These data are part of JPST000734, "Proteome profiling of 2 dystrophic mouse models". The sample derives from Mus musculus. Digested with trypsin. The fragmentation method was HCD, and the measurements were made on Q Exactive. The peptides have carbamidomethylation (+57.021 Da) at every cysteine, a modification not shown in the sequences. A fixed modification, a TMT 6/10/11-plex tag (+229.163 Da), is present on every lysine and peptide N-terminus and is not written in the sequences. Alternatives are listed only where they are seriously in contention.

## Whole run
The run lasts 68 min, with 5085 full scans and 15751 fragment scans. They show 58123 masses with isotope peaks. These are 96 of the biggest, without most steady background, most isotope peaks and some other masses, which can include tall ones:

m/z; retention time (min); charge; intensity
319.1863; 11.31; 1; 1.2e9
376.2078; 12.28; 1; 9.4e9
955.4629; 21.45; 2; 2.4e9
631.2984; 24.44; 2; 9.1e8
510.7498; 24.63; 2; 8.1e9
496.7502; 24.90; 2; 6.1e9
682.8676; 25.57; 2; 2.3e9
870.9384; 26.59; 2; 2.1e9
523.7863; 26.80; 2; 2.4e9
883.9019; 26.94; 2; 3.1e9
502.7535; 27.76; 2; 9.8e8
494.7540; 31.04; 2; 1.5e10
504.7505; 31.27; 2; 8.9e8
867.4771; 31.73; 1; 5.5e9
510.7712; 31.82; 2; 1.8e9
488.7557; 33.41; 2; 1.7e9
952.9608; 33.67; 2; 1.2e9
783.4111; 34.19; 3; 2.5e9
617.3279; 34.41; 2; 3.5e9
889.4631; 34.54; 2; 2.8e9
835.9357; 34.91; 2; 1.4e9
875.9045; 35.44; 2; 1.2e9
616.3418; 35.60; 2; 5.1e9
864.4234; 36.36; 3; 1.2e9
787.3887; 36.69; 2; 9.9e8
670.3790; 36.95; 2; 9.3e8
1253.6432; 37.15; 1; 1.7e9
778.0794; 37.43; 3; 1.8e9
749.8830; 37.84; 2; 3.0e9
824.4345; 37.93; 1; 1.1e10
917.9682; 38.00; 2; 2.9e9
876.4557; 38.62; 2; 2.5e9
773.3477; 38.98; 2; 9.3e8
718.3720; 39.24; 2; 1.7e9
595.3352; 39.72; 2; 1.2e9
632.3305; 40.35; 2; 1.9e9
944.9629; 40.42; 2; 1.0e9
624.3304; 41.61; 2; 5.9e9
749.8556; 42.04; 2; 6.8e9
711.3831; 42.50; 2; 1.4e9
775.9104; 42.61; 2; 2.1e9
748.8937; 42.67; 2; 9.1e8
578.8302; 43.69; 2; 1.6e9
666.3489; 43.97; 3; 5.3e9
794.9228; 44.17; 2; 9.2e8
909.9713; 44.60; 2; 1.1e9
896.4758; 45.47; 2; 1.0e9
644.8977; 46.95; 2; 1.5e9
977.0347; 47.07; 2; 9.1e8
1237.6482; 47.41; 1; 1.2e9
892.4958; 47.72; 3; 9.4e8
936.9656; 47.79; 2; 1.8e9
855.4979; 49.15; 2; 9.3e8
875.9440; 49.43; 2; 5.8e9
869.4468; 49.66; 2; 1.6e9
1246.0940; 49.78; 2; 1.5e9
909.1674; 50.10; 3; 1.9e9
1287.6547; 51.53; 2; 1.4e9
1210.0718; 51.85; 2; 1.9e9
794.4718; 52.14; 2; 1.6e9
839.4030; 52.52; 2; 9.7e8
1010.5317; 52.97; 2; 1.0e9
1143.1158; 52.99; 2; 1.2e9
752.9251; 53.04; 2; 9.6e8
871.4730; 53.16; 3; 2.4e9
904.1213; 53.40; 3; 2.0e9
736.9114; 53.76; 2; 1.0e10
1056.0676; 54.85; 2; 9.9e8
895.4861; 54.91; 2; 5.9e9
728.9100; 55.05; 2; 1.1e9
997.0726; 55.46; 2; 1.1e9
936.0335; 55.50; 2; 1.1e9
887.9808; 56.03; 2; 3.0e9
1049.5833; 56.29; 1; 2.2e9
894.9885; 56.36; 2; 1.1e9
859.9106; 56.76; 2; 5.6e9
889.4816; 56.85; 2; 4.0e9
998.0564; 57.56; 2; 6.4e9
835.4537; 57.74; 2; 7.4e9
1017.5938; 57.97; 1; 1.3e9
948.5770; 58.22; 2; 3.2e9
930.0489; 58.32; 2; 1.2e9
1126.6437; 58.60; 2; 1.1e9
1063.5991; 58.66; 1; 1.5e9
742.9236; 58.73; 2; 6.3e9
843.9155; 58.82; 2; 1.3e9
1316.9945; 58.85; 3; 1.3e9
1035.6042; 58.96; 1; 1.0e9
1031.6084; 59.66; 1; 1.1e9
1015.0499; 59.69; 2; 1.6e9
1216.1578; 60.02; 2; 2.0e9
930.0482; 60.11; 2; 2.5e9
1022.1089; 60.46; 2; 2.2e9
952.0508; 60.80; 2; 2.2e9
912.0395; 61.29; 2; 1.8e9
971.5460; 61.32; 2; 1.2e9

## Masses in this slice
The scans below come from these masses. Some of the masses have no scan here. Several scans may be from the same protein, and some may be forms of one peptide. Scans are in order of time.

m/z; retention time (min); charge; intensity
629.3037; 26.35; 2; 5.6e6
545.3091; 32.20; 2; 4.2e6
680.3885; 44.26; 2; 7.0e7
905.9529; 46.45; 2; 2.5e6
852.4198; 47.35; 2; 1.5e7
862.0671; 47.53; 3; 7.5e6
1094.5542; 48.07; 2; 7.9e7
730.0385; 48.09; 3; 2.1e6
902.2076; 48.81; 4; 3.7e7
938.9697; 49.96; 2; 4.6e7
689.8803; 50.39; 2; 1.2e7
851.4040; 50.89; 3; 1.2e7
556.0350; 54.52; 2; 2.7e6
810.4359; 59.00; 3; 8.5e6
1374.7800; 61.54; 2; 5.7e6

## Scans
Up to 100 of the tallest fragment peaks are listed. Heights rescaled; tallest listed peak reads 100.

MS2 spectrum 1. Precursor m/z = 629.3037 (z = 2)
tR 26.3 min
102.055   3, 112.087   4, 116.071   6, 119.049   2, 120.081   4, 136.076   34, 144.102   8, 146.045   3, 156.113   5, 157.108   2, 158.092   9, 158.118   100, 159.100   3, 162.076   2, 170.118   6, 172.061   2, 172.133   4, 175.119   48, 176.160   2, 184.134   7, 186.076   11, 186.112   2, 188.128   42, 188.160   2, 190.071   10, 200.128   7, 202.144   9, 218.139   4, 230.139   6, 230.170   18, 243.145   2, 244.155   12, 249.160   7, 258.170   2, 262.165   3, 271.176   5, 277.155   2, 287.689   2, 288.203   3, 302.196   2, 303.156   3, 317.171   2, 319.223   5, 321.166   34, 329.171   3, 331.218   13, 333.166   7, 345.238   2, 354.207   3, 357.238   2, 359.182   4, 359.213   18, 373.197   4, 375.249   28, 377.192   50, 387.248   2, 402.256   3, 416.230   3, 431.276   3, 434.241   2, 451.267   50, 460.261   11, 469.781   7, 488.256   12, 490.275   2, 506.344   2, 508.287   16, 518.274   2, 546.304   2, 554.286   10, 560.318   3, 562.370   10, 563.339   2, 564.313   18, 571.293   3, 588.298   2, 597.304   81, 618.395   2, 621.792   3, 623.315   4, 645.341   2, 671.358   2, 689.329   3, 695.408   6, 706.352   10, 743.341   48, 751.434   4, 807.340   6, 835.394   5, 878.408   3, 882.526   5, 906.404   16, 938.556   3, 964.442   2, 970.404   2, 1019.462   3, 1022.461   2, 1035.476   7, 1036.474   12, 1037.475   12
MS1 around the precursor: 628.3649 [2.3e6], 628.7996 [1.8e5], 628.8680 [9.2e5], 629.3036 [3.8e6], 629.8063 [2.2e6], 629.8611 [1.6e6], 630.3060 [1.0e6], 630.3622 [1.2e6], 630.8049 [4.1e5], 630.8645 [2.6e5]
Ion assignments: 102.06 is immonium E | 112.09 is immonium R-NH3 | 136.08 is immonium Y | 157.11 is y1-H2O | 158.09 is y1-NH3 | 175.12 is y1 | 230.17 is cleaved tag | 271.18 is y2-NH3 | 288.20 is y2 | 303.16 is y5-H2O++ | 331.22 is a1 | 359.21 is b1 | 434.24 is y3-NH3 | 451.27 is y3 | 460.26 is a2 | 488.26 is b2 | 571.29 is b3-CH4SO | 597.30 is precursor-CH4SO++ | 623.32 is y5 | 706.35 is y6-CH4SO | 743.34 is b5-CH4SO | 807.34 is b5 | 835.39 is y7-CH4SO | 906.40 is b6-CH4SO | 970.40 is b6
Peptide matches: {"EEM(+15.99)GDYIR": 0.99}

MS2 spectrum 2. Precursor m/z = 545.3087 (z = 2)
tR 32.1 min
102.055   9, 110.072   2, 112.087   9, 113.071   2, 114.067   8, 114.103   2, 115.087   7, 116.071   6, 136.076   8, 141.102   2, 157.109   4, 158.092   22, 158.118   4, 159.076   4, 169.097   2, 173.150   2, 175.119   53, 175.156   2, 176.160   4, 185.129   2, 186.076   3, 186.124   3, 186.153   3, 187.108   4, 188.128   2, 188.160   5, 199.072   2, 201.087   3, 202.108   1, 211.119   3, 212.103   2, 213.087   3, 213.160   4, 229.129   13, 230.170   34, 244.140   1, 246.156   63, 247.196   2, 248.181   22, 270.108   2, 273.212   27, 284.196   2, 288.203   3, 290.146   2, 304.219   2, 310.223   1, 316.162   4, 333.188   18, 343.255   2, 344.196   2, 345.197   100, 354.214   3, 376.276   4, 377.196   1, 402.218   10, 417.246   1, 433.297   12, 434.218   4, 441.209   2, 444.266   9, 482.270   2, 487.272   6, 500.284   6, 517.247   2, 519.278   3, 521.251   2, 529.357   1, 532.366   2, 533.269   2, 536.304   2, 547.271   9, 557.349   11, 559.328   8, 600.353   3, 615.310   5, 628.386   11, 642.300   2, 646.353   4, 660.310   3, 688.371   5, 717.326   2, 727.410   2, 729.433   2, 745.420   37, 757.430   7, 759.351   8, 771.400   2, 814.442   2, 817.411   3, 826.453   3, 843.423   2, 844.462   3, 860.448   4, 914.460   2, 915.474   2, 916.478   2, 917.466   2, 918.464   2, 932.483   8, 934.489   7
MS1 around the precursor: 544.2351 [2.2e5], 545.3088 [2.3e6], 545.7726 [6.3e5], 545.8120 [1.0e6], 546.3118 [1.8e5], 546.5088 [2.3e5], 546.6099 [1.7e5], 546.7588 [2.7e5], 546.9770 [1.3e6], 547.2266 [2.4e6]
Ion assignments: 102.06 is immonium E | 112.09 is immonium R-NH3 | 157.11 is y1-H2O | 158.09 is y1-NH3 | 159.08 is internal SA | 175.12 is y1 | 185.13 is internal LA | 201.09 is internal AE | 213.16 is internal VL | 229.13 is y2-NH3 | 230.17 is cleaved tag | 246.16 is y2 | 284.20 is internal VLA | 316.16 is y3-NH3 | 333.19 is y3 | 345.20 is b1 | 444.27 is b2 | 529.36 is a3 | 533.27 is y5 | 536.30 is precursor-H2O++ | 557.35 is b3 | 628.39 is b4 | 646.35 is y6 | 727.41 is y7-H2O | 729.43 is a5 | 745.42 is y7 | 757.43 is b5 | 826.45 is b6-H2O | 844.46 is b6
Peptide matches: {"N(+0.98)VLAESAR": 0.99}

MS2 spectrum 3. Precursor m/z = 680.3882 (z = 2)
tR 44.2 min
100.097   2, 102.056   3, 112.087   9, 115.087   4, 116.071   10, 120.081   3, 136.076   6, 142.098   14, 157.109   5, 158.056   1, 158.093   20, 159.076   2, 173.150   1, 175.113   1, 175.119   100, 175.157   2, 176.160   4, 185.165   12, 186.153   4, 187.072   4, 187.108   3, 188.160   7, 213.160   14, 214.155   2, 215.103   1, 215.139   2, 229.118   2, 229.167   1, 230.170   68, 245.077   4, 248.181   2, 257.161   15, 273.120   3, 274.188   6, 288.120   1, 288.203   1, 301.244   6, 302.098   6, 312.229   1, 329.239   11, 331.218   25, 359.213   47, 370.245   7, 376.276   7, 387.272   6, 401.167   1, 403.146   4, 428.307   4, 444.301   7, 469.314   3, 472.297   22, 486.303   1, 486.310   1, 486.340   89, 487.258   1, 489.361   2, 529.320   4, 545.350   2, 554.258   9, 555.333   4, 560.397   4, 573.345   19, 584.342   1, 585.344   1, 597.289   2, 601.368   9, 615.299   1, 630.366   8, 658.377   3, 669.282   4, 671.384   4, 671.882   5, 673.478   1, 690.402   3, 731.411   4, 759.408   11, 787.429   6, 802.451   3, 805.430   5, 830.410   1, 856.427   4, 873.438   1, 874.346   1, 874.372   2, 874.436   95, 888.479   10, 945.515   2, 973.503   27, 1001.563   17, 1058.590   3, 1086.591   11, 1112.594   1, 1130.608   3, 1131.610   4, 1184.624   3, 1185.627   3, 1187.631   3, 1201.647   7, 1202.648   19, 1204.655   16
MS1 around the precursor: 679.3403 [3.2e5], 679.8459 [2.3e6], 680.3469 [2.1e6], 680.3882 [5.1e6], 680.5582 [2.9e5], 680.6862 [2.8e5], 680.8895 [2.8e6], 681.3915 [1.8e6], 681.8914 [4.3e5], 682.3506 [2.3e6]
Ion assignments: 102.06 is immonium E | 112.09 is immonium R-NH3 | 157.11 is y1-H2O | 158.09 is y1-NH3 | 159.08 is internal TG | 175.12 is y1 | 185.17 is internal VL-CO | 187.07 is internal GE | 187.11 is internal DV-CO | 213.16 is internal VL | 215.10 is internal DV | 215.14 is internal LT | 230.17 is cleaved tag | 245.08 is internal ED | 257.16 is y2-NH3 | 274.19 is y2 | 288.12 is internal TGE | 302.10 is internal GED | 312.23 is internal VLV | 331.22 is a1 | 359.21 is b1 | 370.25 is y3-NH3 | 387.27 is y3 | 401.17 is internal GEDV | 403.15 is internal TGED | 444.30 is a2 | 469.31 is y4-NH3 | 472.30 is b2 | 486.34 is y4 | 545.35 is a3 | 555.33 is b3-H2O | 573.35 is b3 | 584.34 is y5-NH3 | 601.37 is y5 | 630.37 is b4 | 671.38 is precursor-H2O++ | 671.88 is precursor-H2O++ M+1 | 731.41 is a5 | 759.41 is b5 | 787.43 is y7 | 856.43 is b6-H2O | 874.44 is b6 | 888.48 is y8 | 945.52 is a7 | 973.50 is b7 | 1001.56 is y9 | 1058.59 is a8 | 1086.59 is b8
Peptide matches: {"ELTGEDVLVR": 0.99}
Probably co-isolated: VVFDDTYDR, charge 2, m/z 679.84; its peaks: 428.31 is b2 | 554.26 is y4 | 669.28 is y5 | 690.40 is b4 | 805.43 is b5

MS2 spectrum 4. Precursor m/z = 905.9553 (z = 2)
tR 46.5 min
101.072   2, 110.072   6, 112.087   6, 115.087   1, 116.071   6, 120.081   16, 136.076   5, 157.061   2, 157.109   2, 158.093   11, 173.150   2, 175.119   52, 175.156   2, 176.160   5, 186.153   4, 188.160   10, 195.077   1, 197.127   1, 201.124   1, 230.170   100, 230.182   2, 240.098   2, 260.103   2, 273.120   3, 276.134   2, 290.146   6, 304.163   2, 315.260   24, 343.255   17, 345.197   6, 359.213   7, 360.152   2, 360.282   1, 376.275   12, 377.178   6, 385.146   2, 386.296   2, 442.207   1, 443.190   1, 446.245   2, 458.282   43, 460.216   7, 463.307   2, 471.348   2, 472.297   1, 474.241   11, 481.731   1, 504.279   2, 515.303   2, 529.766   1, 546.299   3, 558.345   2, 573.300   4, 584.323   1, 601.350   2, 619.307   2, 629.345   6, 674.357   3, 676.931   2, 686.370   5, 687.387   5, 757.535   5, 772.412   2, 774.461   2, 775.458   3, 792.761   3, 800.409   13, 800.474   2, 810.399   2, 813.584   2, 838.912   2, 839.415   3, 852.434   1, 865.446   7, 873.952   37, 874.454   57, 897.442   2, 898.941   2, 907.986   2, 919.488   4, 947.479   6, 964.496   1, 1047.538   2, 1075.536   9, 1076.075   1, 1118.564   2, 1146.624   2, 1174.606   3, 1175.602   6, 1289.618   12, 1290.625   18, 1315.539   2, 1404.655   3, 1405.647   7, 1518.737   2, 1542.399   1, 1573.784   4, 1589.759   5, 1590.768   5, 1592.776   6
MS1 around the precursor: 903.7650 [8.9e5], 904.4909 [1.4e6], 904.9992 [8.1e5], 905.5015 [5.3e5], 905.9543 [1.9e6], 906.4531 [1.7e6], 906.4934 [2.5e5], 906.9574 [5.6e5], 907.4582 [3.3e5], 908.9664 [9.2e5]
Ion assignments: 101.07 is immonium Q | 112.09 is immonium R-NH3 | 120.08 is immonium F | 157.11 is y1-H2O | 158.09 is y1-NH3 | 175.12 is y1 | 230.17 is cleaved tag | 273.12 is y2-NH3 | 290.15 is y2 | 315.26 is a1 | 343.26 is b1 | 360.15 is y3-NH3 | 377.18 is y3 | 458.28 is b2 | 460.22 is y4-CH4SO | 515.30 is b3 | 573.30 is y5-CH4SO | 601.35 is a4 | 629.35 is b4 | 686.37 is b5 | 772.41 is a6 | 800.41 is b6 | 873.95 is precursor-CH4SO++ | 874.45 is precursor-CH4SO++ M+1 | 897.44 is precursor-NH3++ | 919.49 is a7 | 947.48 is b7 | 1047.54 is a8 | 1075.54 is b8 | 1118.56 is y10-CH4SO | 1174.61 is b9 | 1289.62 is y12-CH4SO | 1290.63 is y12-CH4SO M+1 | 1404.66 is y13-CH4SO
Peptide matches: {"IDGNGNFQVLM(+15.99)SDR": 0.99}

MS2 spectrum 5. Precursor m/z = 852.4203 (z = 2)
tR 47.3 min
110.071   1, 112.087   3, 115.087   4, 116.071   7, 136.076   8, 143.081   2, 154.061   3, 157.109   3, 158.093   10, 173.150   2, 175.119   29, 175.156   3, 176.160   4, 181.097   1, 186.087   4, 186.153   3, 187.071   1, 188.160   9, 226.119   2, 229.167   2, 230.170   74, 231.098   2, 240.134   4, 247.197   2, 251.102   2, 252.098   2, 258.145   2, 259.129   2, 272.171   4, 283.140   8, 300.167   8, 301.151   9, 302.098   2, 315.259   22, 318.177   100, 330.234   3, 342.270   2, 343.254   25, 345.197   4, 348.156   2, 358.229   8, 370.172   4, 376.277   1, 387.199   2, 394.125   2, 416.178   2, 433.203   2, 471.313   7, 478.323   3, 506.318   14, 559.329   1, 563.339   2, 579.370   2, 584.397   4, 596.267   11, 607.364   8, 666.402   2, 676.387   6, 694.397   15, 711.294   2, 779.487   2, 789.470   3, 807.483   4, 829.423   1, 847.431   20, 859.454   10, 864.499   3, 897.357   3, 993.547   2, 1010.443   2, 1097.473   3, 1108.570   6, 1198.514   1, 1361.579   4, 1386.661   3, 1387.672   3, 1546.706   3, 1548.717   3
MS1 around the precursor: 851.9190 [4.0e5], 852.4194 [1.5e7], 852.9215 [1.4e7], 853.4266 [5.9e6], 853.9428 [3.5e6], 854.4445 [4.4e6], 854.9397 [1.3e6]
Ion assignments: 112.09 is immonium R-NH3 | 136.08 is immonium Y | 157.11 is y1-H2O | 158.09 is y1-NH3 | 175.12 is y1 | 187.07 is internal GE | 230.17 is cleaved tag | 240.13 is internal SIG-H2O | 258.15 is internal SIG | 300.17 is y2-H2O | 301.15 is y2-NH3 | 302.10 is internal GED | 315.26 is a1 | 318.18 is y2 | 343.25 is b1 | 394.13 is internal DYD | 416.18 is y3-NH3 | 433.20 is y3 | 478.32 is a2 | 506.32 is b2 | 579.37 is a3 | 596.27 is y4 | 607.36 is b3 | 666.40 is a4 | 676.39 is b4-H2O | 694.40 is b4 | 711.29 is y5 | 779.49 is a5 | 789.47 is b5-H2O | 807.48 is b5 | 864.50 is b6 | 897.36 is y7 | 993.55 is b7 | 1010.44 is y8 | 1097.47 is y9 | 1108.57 is b8 | 1198.51 is y10 | 1361.58 is y11 | 1386.66 is b10 | 1387.67 is b10 M+1
Peptide matches: {"IYTSIGEDYDE(+14.02)R": 0.90}

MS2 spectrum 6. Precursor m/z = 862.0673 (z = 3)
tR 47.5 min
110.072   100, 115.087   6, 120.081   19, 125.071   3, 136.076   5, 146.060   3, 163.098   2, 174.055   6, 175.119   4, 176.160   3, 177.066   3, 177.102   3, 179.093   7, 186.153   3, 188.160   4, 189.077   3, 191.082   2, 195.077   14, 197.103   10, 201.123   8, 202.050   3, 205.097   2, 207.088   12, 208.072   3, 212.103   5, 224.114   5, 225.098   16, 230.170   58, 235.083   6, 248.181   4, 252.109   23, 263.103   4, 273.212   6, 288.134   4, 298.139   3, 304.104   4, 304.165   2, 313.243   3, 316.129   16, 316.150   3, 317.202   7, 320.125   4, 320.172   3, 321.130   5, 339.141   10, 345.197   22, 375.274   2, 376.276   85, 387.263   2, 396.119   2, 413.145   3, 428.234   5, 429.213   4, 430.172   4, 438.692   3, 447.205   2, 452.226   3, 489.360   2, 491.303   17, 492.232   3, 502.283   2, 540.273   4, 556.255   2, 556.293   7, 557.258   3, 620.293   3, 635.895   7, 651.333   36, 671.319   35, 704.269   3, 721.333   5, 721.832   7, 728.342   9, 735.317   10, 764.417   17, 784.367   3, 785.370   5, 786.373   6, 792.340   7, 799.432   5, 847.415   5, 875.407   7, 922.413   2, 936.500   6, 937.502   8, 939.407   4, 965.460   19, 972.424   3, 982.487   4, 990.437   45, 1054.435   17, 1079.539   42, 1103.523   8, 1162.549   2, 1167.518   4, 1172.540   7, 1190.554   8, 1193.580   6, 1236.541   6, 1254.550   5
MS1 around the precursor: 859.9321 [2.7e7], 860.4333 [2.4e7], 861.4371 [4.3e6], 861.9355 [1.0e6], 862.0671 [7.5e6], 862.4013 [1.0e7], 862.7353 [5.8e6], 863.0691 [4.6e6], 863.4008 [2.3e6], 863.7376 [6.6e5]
Ion assignments: 110.07 is immonium H | 120.08 is immonium F | 177.10 is internal GF-CO | 197.10 is internal SH-CO | 201.12 is internal IS | 205.10 is internal GF | 207.09 is internal SH-H2O | 212.10 is internal NP | 224.11 is internal HN-CO | 225.10 is internal SH | 230.17 is cleaved tag | 252.11 is internal HN | 263.10 is internal FD | 288.13 is internal PW(+31.99)-CO | 298.14 is internal DIS-H2O | 316.13 is internal PW(+31.99) | 316.15 is internal DIS | 317.20 is a1 | 320.13 is internal DGF | 321.13 is internal SHN-H2O | 339.14 is internal SHN | 345.20 is b1 | 376.28 is y1 | 428.23 is b2-CH4SO | 429.21 is internal PW(+31.99)I | 430.17 is internal NPW(+31.99) | 452.23 is internal ISHN | 491.30 is y2 | 492.23 is b2 | 540.27 is y6++ | 556.29 is b3-CH4SO | 620.29 is b3 | 651.33 is y3 | 671.32 is b4-CH4SO | 704.27 is internal PW(+31.99)ICD | 728.34 is b5-CH4SO | 735.32 is b4 | 764.42 is y4 | 792.34 is b5 | 875.41 is b6-CH4SO | 939.41 is b6 | 965.46 is y5-NH3 | 982.49 is y5 | 990.44 is b7-CH4SO | 1054.44 is b7 | 1079.54 is y6 | 1103.52 is b8-CH4SO | 1167.52 is b8 | 1190.55 is b9-CH4SO | 1193.58 is y7 | 1236.54 is b9-H2O | 1254.55 is b9
Peptide matches: {"DM(+15.99)QDGFDISHNPW(+31.99)ICDK": 0.90}

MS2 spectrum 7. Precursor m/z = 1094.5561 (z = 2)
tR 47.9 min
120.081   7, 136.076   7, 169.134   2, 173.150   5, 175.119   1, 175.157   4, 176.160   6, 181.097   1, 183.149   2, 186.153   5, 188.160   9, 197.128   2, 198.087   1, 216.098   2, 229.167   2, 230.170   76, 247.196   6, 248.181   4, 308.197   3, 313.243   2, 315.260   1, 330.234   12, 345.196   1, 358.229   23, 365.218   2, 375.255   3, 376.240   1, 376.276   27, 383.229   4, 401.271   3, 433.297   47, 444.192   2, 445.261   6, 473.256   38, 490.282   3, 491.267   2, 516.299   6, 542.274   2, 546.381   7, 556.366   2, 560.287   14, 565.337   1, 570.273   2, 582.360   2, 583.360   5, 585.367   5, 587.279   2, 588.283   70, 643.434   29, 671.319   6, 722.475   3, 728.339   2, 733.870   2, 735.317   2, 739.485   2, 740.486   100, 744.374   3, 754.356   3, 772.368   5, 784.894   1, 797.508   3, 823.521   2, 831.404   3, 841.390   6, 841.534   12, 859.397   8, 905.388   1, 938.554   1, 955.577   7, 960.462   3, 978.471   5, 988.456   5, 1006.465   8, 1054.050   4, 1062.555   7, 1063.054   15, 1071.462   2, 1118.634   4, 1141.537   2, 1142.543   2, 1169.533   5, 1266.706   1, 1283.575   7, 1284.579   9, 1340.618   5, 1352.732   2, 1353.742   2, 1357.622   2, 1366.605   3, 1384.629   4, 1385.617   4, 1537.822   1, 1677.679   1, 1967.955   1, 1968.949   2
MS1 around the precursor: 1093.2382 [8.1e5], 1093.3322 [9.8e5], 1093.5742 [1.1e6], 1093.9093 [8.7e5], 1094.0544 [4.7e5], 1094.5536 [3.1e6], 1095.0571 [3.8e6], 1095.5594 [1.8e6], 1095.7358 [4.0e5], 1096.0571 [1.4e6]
Ion assignments: 120.08 is immonium F | 136.08 is immonium Y | 198.09 is internal NT-H2O | 216.10 is internal NT | 230.17 is cleaved tag | 308.20 is internal PPL | 330.23 is a1 | 358.23 is b1 | 365.22 is internal PPLG | 376.28 is y1 | 433.30 is y2 | 445.26 is a2 | 473.26 is b2 | 546.38 is y3 | 560.29 is a3 | 570.27 is b3-H2O | 588.28 is b3 | 643.43 is y4 | 671.32 is b4-CH4SO | 735.32 is b4 | 740.49 is y5 | 772.37 is b5-CH4SO | 823.52 is y6-H2O | 841.53 is y6 | 859.40 is b6-CH4SO | 905.39 is b6-H2O | 938.55 is y7-NH3 | 955.58 is y7 | 1006.47 is b7-CH4SO | 1062.56 is precursor-CH4SO++ | 1063.05 is precursor-CH4SO++ M+1 | 1118.63 is y8 | 1169.53 is b8-CH4SO | 1283.58 is b9-CH4SO | 1284.58 is b9-CH4SO M+1 | 1352.73 is y10 | 1353.74 is y10 M+1 | 1384.63 is b10-CH4SO
Peptide matches: {"QDDM(+15.99)TSFYNTPPLGK": 0.99}

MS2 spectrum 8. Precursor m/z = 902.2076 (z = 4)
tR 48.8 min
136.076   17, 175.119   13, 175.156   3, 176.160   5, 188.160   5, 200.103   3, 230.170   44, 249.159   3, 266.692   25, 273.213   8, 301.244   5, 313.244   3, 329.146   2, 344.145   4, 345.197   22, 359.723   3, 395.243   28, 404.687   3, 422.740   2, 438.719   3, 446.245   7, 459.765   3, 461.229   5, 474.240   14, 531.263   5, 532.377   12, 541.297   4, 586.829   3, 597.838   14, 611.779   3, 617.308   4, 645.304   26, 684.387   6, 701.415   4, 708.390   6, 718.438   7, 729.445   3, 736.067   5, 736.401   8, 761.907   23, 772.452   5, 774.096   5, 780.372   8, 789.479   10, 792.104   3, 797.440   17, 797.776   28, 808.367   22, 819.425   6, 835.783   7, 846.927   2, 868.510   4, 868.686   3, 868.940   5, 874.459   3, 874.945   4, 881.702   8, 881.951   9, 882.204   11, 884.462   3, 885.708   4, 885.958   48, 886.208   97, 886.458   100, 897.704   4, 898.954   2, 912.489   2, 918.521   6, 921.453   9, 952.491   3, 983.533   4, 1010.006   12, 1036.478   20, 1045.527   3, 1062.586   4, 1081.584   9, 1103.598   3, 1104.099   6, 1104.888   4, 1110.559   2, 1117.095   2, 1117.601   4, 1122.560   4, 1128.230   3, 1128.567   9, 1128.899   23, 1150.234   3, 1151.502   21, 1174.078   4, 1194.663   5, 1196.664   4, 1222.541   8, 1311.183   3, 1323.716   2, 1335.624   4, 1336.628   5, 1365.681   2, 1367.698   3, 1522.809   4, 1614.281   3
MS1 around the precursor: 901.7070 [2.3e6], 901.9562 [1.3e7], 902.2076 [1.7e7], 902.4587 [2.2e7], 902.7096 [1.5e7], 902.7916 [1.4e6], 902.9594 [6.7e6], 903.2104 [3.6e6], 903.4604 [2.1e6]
Ion assignments: 136.08 is immonium Y | 175.12 is y1 | 230.17 is cleaved tag | 266.69 is y2++ | 329.15 is internal AQE | 344.15 is internal LDD | 345.20 is b1 | 359.72 is y4++ | 395.24 is y5++ | 446.25 is a2 | 459.77 is y6++ | 474.24 is b2 | 531.26 is b3 | 532.38 is y2 | 541.30 is y7++ | 597.84 is y8++ | 617.31 is a4 | 645.30 is b4 | 701.42 is y4-NH3 | 708.39 is y14+++ | 718.44 is y4 | 761.91 is y11++ | 772.45 is y5-NH3 | 780.37 is a5 | 789.48 is y5 | 808.37 is b5 | 819.43 is y12++ | 885.96 is precursor-CH4SO++++ | 886.21 is precursor-CH4SO++++ M+1 | 886.46 is precursor-CH4SO++++ M+2 | 897.70 is precursor-NH3++++ | 918.52 is y6 | 921.45 is b6 | 1036.48 is b7 | 1081.58 is y7 | 1151.50 is b8 | 1194.66 is y8 | 1222.54 is b9 | 1323.72 is y9 | 1335.62 is b10 | 1336.63 is b10 M+1 | 1522.81 is y11
Peptide matches: {"DEGNYLDDALM(+15.99)KQDAQELYEAGEKR as its M+1 isotope": 0.98}

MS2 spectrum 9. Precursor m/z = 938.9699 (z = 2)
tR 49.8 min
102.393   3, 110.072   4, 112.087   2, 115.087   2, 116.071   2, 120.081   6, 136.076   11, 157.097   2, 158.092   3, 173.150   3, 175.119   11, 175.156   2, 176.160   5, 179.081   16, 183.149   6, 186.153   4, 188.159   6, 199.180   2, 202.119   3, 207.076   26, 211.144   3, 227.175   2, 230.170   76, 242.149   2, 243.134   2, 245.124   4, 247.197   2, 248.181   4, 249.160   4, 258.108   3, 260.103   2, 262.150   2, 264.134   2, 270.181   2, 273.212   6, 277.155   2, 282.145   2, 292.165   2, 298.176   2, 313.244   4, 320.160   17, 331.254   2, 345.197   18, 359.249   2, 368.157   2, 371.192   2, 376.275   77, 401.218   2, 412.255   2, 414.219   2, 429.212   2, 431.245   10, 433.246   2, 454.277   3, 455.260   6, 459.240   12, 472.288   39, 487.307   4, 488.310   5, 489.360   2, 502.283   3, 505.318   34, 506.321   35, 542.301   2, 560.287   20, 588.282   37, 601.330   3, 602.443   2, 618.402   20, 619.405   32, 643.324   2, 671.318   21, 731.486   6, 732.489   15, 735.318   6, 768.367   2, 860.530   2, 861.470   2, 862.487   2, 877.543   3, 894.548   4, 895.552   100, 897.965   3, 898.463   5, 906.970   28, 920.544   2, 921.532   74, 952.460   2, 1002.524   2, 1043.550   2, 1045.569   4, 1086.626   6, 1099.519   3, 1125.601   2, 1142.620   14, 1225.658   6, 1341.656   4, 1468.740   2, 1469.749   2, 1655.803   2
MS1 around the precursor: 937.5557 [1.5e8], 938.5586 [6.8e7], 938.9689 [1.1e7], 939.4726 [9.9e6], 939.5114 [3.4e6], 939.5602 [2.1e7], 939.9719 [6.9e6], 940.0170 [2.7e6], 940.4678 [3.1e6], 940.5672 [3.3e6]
Ion assignments: 112.09 is immonium R-NH3 | 120.08 is immonium F | 158.09 is y1-NH3 | 175.12 is y1 | 230.17 is cleaved tag | 245.12 is y2-NH3 | 262.15 is y2 | 264.13 is internal PPS-H2O | 282.15 is internal PPS | 298.18 is internal PLS | 345.20 is b1 | 429.21 is internal PPSF | 431.25 is y7++ | 454.28 is y4-H2O | 455.26 is y4-NH3 | 459.24 is b2 | 472.29 is y4 | 542.30 is internal PPSFI | 560.29 is a3 | 588.28 is b3 | 601.33 is y5 | 671.32 is b4-CH4SO | 735.32 is b4 | 768.37 is b5-CH4SO | 906.97 is precursor-CH4SO++ | 952.46 is b7-CH4SO | 1045.57 is y9 | 1099.52 is b8-CH4SO | 1125.60 is y10-NH3 | 1142.62 is y10 | 1225.66 is y11-CH4SO | 1341.66 is b10-CH4SO | 1468.74 is y13-CH4SO | 1469.75 is y13-CH4SO M+1
Peptide matches: {"DNEM(+15.99)PPSFIEPLSR": 0.99}

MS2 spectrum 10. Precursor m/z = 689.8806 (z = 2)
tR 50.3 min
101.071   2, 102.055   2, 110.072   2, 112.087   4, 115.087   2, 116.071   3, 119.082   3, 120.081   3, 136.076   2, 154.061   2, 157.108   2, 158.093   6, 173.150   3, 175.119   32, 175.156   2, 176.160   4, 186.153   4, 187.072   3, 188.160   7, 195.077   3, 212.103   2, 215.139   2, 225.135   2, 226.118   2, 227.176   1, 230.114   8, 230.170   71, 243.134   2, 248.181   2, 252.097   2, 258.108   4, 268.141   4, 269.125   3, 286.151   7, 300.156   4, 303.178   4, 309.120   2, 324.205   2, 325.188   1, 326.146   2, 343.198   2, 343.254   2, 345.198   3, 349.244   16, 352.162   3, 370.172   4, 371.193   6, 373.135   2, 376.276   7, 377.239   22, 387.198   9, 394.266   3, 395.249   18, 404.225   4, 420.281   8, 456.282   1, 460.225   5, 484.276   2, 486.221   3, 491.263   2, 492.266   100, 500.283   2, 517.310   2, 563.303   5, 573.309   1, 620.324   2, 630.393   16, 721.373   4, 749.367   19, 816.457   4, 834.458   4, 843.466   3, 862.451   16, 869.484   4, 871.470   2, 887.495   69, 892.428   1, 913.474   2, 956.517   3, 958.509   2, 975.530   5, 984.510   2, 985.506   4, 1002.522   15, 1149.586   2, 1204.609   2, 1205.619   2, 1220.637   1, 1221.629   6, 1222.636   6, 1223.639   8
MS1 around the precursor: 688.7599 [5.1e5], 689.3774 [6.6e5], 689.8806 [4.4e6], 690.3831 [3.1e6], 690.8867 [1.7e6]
Ion assignments: 101.07 is immonium Q | 102.06 is immonium E | 112.09 is immonium R-NH3 | 120.08 is immonium F | 157.11 is y1-H2O | 158.09 is y1-NH3 | 175.12 is y1 | 187.07 is internal DA | 212.10 is internal TQ-H2O | 215.14 is internal IT | 227.18 is internal LI | 230.11 is internal TQ | 230.17 is cleaved tag | 243.13 is internal EL | 258.11 is internal AGE | 286.15 is y2-NH3 | 300.16 is internal GEL | 303.18 is y2 | 325.19 is internal ITQ-H2O | 343.20 is internal ITQ | 349.24 is a1 | 371.19 is internal AGEL | 373.14 is internal DAGE | 377.24 is b1 | 387.20 is y3-NH3 | 404.23 is y3 | 456.28 is internal LITQ | 492.27 is b2 | 500.28 is y4-NH3 | 517.31 is y4 | 563.30 is b3 | 620.32 is b4 | 630.39 is y5 | 721.37 is a5 | 749.37 is b5 | 816.46 is y7 | 834.46 is a6 | 862.45 is b6 | 869.48 is y8-H2O | 887.50 is y8 | 975.53 is b7 | 984.51 is y9-H2O | 1002.52 is y9
Peptide matches: {"FDAGELITQR": 0.99}

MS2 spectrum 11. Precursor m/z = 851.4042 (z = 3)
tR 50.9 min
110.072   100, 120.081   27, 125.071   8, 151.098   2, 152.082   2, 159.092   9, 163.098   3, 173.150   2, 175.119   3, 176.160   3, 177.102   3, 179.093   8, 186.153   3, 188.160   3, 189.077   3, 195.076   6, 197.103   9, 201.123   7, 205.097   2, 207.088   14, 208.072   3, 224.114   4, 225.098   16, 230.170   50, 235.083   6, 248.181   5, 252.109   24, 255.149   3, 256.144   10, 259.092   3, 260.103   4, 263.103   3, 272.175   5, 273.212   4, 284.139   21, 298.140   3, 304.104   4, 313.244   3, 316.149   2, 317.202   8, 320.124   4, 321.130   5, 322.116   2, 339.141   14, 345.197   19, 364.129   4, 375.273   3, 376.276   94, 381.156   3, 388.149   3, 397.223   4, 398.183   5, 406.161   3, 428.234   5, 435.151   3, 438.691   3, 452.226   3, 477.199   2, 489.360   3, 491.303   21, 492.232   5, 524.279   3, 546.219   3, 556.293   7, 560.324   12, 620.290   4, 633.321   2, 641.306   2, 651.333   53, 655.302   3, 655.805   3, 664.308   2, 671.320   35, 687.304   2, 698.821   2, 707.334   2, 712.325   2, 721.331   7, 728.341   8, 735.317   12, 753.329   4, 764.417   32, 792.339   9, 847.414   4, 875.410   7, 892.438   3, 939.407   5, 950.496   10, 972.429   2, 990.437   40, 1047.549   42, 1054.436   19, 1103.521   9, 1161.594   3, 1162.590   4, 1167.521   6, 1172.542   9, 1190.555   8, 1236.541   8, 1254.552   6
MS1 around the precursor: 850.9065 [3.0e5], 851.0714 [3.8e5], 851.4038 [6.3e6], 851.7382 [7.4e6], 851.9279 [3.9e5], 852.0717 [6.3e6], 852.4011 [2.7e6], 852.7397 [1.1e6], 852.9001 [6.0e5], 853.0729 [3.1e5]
Against scan 6, this peptide measures about 31.99 Da lighter. Recurring here: scan 6's b6, b7, b8, b9, y1, y2, y3 and y4. Moved by the same mass, divided by the ion's charge: scan 6's y5 to 950.50, y6 to 1047.55, y6++ to 524.28, y7 to 1161.59.
Ion assignments: 110.07 is immonium H | 120.08 is immonium F | 159.09 is immonium W | 177.10 is internal GF-CO | 197.10 is internal SH-CO | 201.12 is internal IS | 205.10 is internal GF | 207.09 is internal SH-H2O | 224.11 is internal HN-CO | 225.10 is internal SH | 230.17 is cleaved tag | 252.11 is internal HN | 256.14 is internal PW-CO | 263.10 is internal FD | 284.14 is internal PW | 298.14 is internal DIS-H2O | 316.15 is internal DIS | 317.20 is a1 | 320.12 is internal DGF | 321.13 is internal SHN-H2O | 339.14 is internal SHN | 345.20 is b1 | 376.28 is y1 | 397.22 is internal PWI | 398.18 is internal NPW | 428.23 is b2-CH4SO | 435.15 is internal DGFD | 452.23 is internal ISHN | 491.30 is y2 | 492.23 is b2 | 524.28 is y6++ | 556.29 is b3-CH4SO | 620.29 is b3 | 633.32 is y3-H2O | 651.33 is y3 | 671.32 is b4-CH4SO | 687.30 is b10-H2O++ | 728.34 is b5-CH4SO | 735.32 is b4 | 753.33 is b11++ | 764.42 is y4 | 792.34 is b5 | 875.41 is b6-CH4SO | 939.41 is b6 | 950.50 is y5 | 990.44 is b7-CH4SO | 1047.55 is y6 | 1054.44 is b7 | 1103.52 is b8-CH4SO | 1161.59 is y7 | 1162.59 is y7 M+1 | 1167.52 is b8 | 1190.56 is b9-CH4SO | 1236.54 is b9-H2O | 1254.55 is b9
Peptide matches: {"DM(+15.99)QDGFDISHNPWICDK": 0.99}

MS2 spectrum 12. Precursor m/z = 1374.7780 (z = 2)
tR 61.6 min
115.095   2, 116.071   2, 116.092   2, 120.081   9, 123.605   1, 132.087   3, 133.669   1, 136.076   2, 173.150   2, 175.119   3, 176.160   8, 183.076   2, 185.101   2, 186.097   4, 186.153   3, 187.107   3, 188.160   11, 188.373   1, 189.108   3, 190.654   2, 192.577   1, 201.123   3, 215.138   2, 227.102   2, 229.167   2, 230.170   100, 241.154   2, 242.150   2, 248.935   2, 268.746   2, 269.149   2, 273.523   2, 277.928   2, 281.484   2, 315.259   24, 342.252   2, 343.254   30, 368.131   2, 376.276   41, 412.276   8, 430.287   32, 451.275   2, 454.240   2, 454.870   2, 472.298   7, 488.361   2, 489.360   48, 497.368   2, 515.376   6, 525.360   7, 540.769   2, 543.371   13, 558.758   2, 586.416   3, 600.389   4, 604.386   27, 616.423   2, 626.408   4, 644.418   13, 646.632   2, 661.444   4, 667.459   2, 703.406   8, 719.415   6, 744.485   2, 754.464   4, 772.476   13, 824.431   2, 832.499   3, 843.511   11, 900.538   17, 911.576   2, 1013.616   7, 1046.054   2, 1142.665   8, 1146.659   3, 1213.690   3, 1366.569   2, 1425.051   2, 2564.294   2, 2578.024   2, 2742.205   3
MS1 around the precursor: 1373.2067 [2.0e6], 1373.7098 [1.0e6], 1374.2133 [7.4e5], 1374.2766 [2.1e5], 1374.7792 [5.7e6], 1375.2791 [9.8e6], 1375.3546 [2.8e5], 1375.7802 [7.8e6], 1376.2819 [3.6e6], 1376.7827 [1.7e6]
Ion assignments: 120.08 is immonium F | 201.12 is internal SL | 215.14 is internal LT | 230.17 is cleaved tag | 242.15 is internal AGL | 315.26 is a1 | 343.25 is b1 | 376.28 is y1 | 412.28 is b2-H2O | 430.29 is b2 | 489.36 is y2 | 515.38 is a3 | 525.36 is b3-H2O | 543.37 is b3 | 604.39 is y3 | 616.42 is a4 | 626.41 is b4-H2O | 644.42 is b4 | 719.42 is y4 | 744.49 is a5 | 754.46 is b5-H2O | 772.48 is b5 | 832.50 is y5 | 843.51 is b6 | 900.54 is b7 | 1013.62 is b8 | 1142.67 is b9 | 1146.66 is y8 | 1213.69 is b10
Peptide matches: {"ISLTQAGLEALFESNLLDDLK": 0.99}

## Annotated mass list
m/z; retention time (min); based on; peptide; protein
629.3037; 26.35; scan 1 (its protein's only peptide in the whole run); EEM(+15.99)GDYIR; Ccdc93 (rests on one peptide)
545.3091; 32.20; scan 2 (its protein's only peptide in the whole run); N(+0.98)VLAESAR; Gatd3 (rests on one peptide)
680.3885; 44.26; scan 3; ELTGEDVLVR; Psmd5
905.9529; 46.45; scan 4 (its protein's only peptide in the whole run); IDGNGNFQVLM(+15.99)SDR; Vwf (rests on one peptide)
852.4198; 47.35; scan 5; IYTSIGEDYDE(+14.02)R; Phb1
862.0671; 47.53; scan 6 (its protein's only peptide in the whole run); DM(+15.99)QDGFDISHNPW(+31.99)ICDK; Lrg1 (rests on one peptide)
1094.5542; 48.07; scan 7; QDDM(+15.99)TSFYNTPPLGK; Phkb
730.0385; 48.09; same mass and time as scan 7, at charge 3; QDDM(+15.99)TSFYNTPPLGK; Phkb
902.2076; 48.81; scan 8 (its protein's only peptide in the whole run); DEGNYLDDALM(+15.99)KQDAQELYEAGEKR as its M+1 isotope; Anxa4 (rests on one peptide)
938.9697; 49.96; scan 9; DNEM(+15.99)PPSFIEPLSR; Ttn (or a close relative)
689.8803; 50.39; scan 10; FDAGELITQR; Phb1
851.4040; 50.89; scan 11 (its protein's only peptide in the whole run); DM(+15.99)QDGFDISHNPWICDK; Lrg1 (rests on one peptide)
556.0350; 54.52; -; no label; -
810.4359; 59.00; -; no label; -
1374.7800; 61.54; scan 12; ISLTQAGLEALFESNLLDDLK; Psmd5

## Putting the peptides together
- Scans 3 and 12: 2 peptides of 26S proteasome non-ATPase regulatory subunit 5 (Psmd5, Q8BJY1). These scans cover residues 152-172 and 215-224 of its 504 residues.
- Scans 5 and 10: 2 peptides of Prohibitin 1 (Phb1, P67778). These scans cover residues 106-117 and 134-143 of its 272 residues.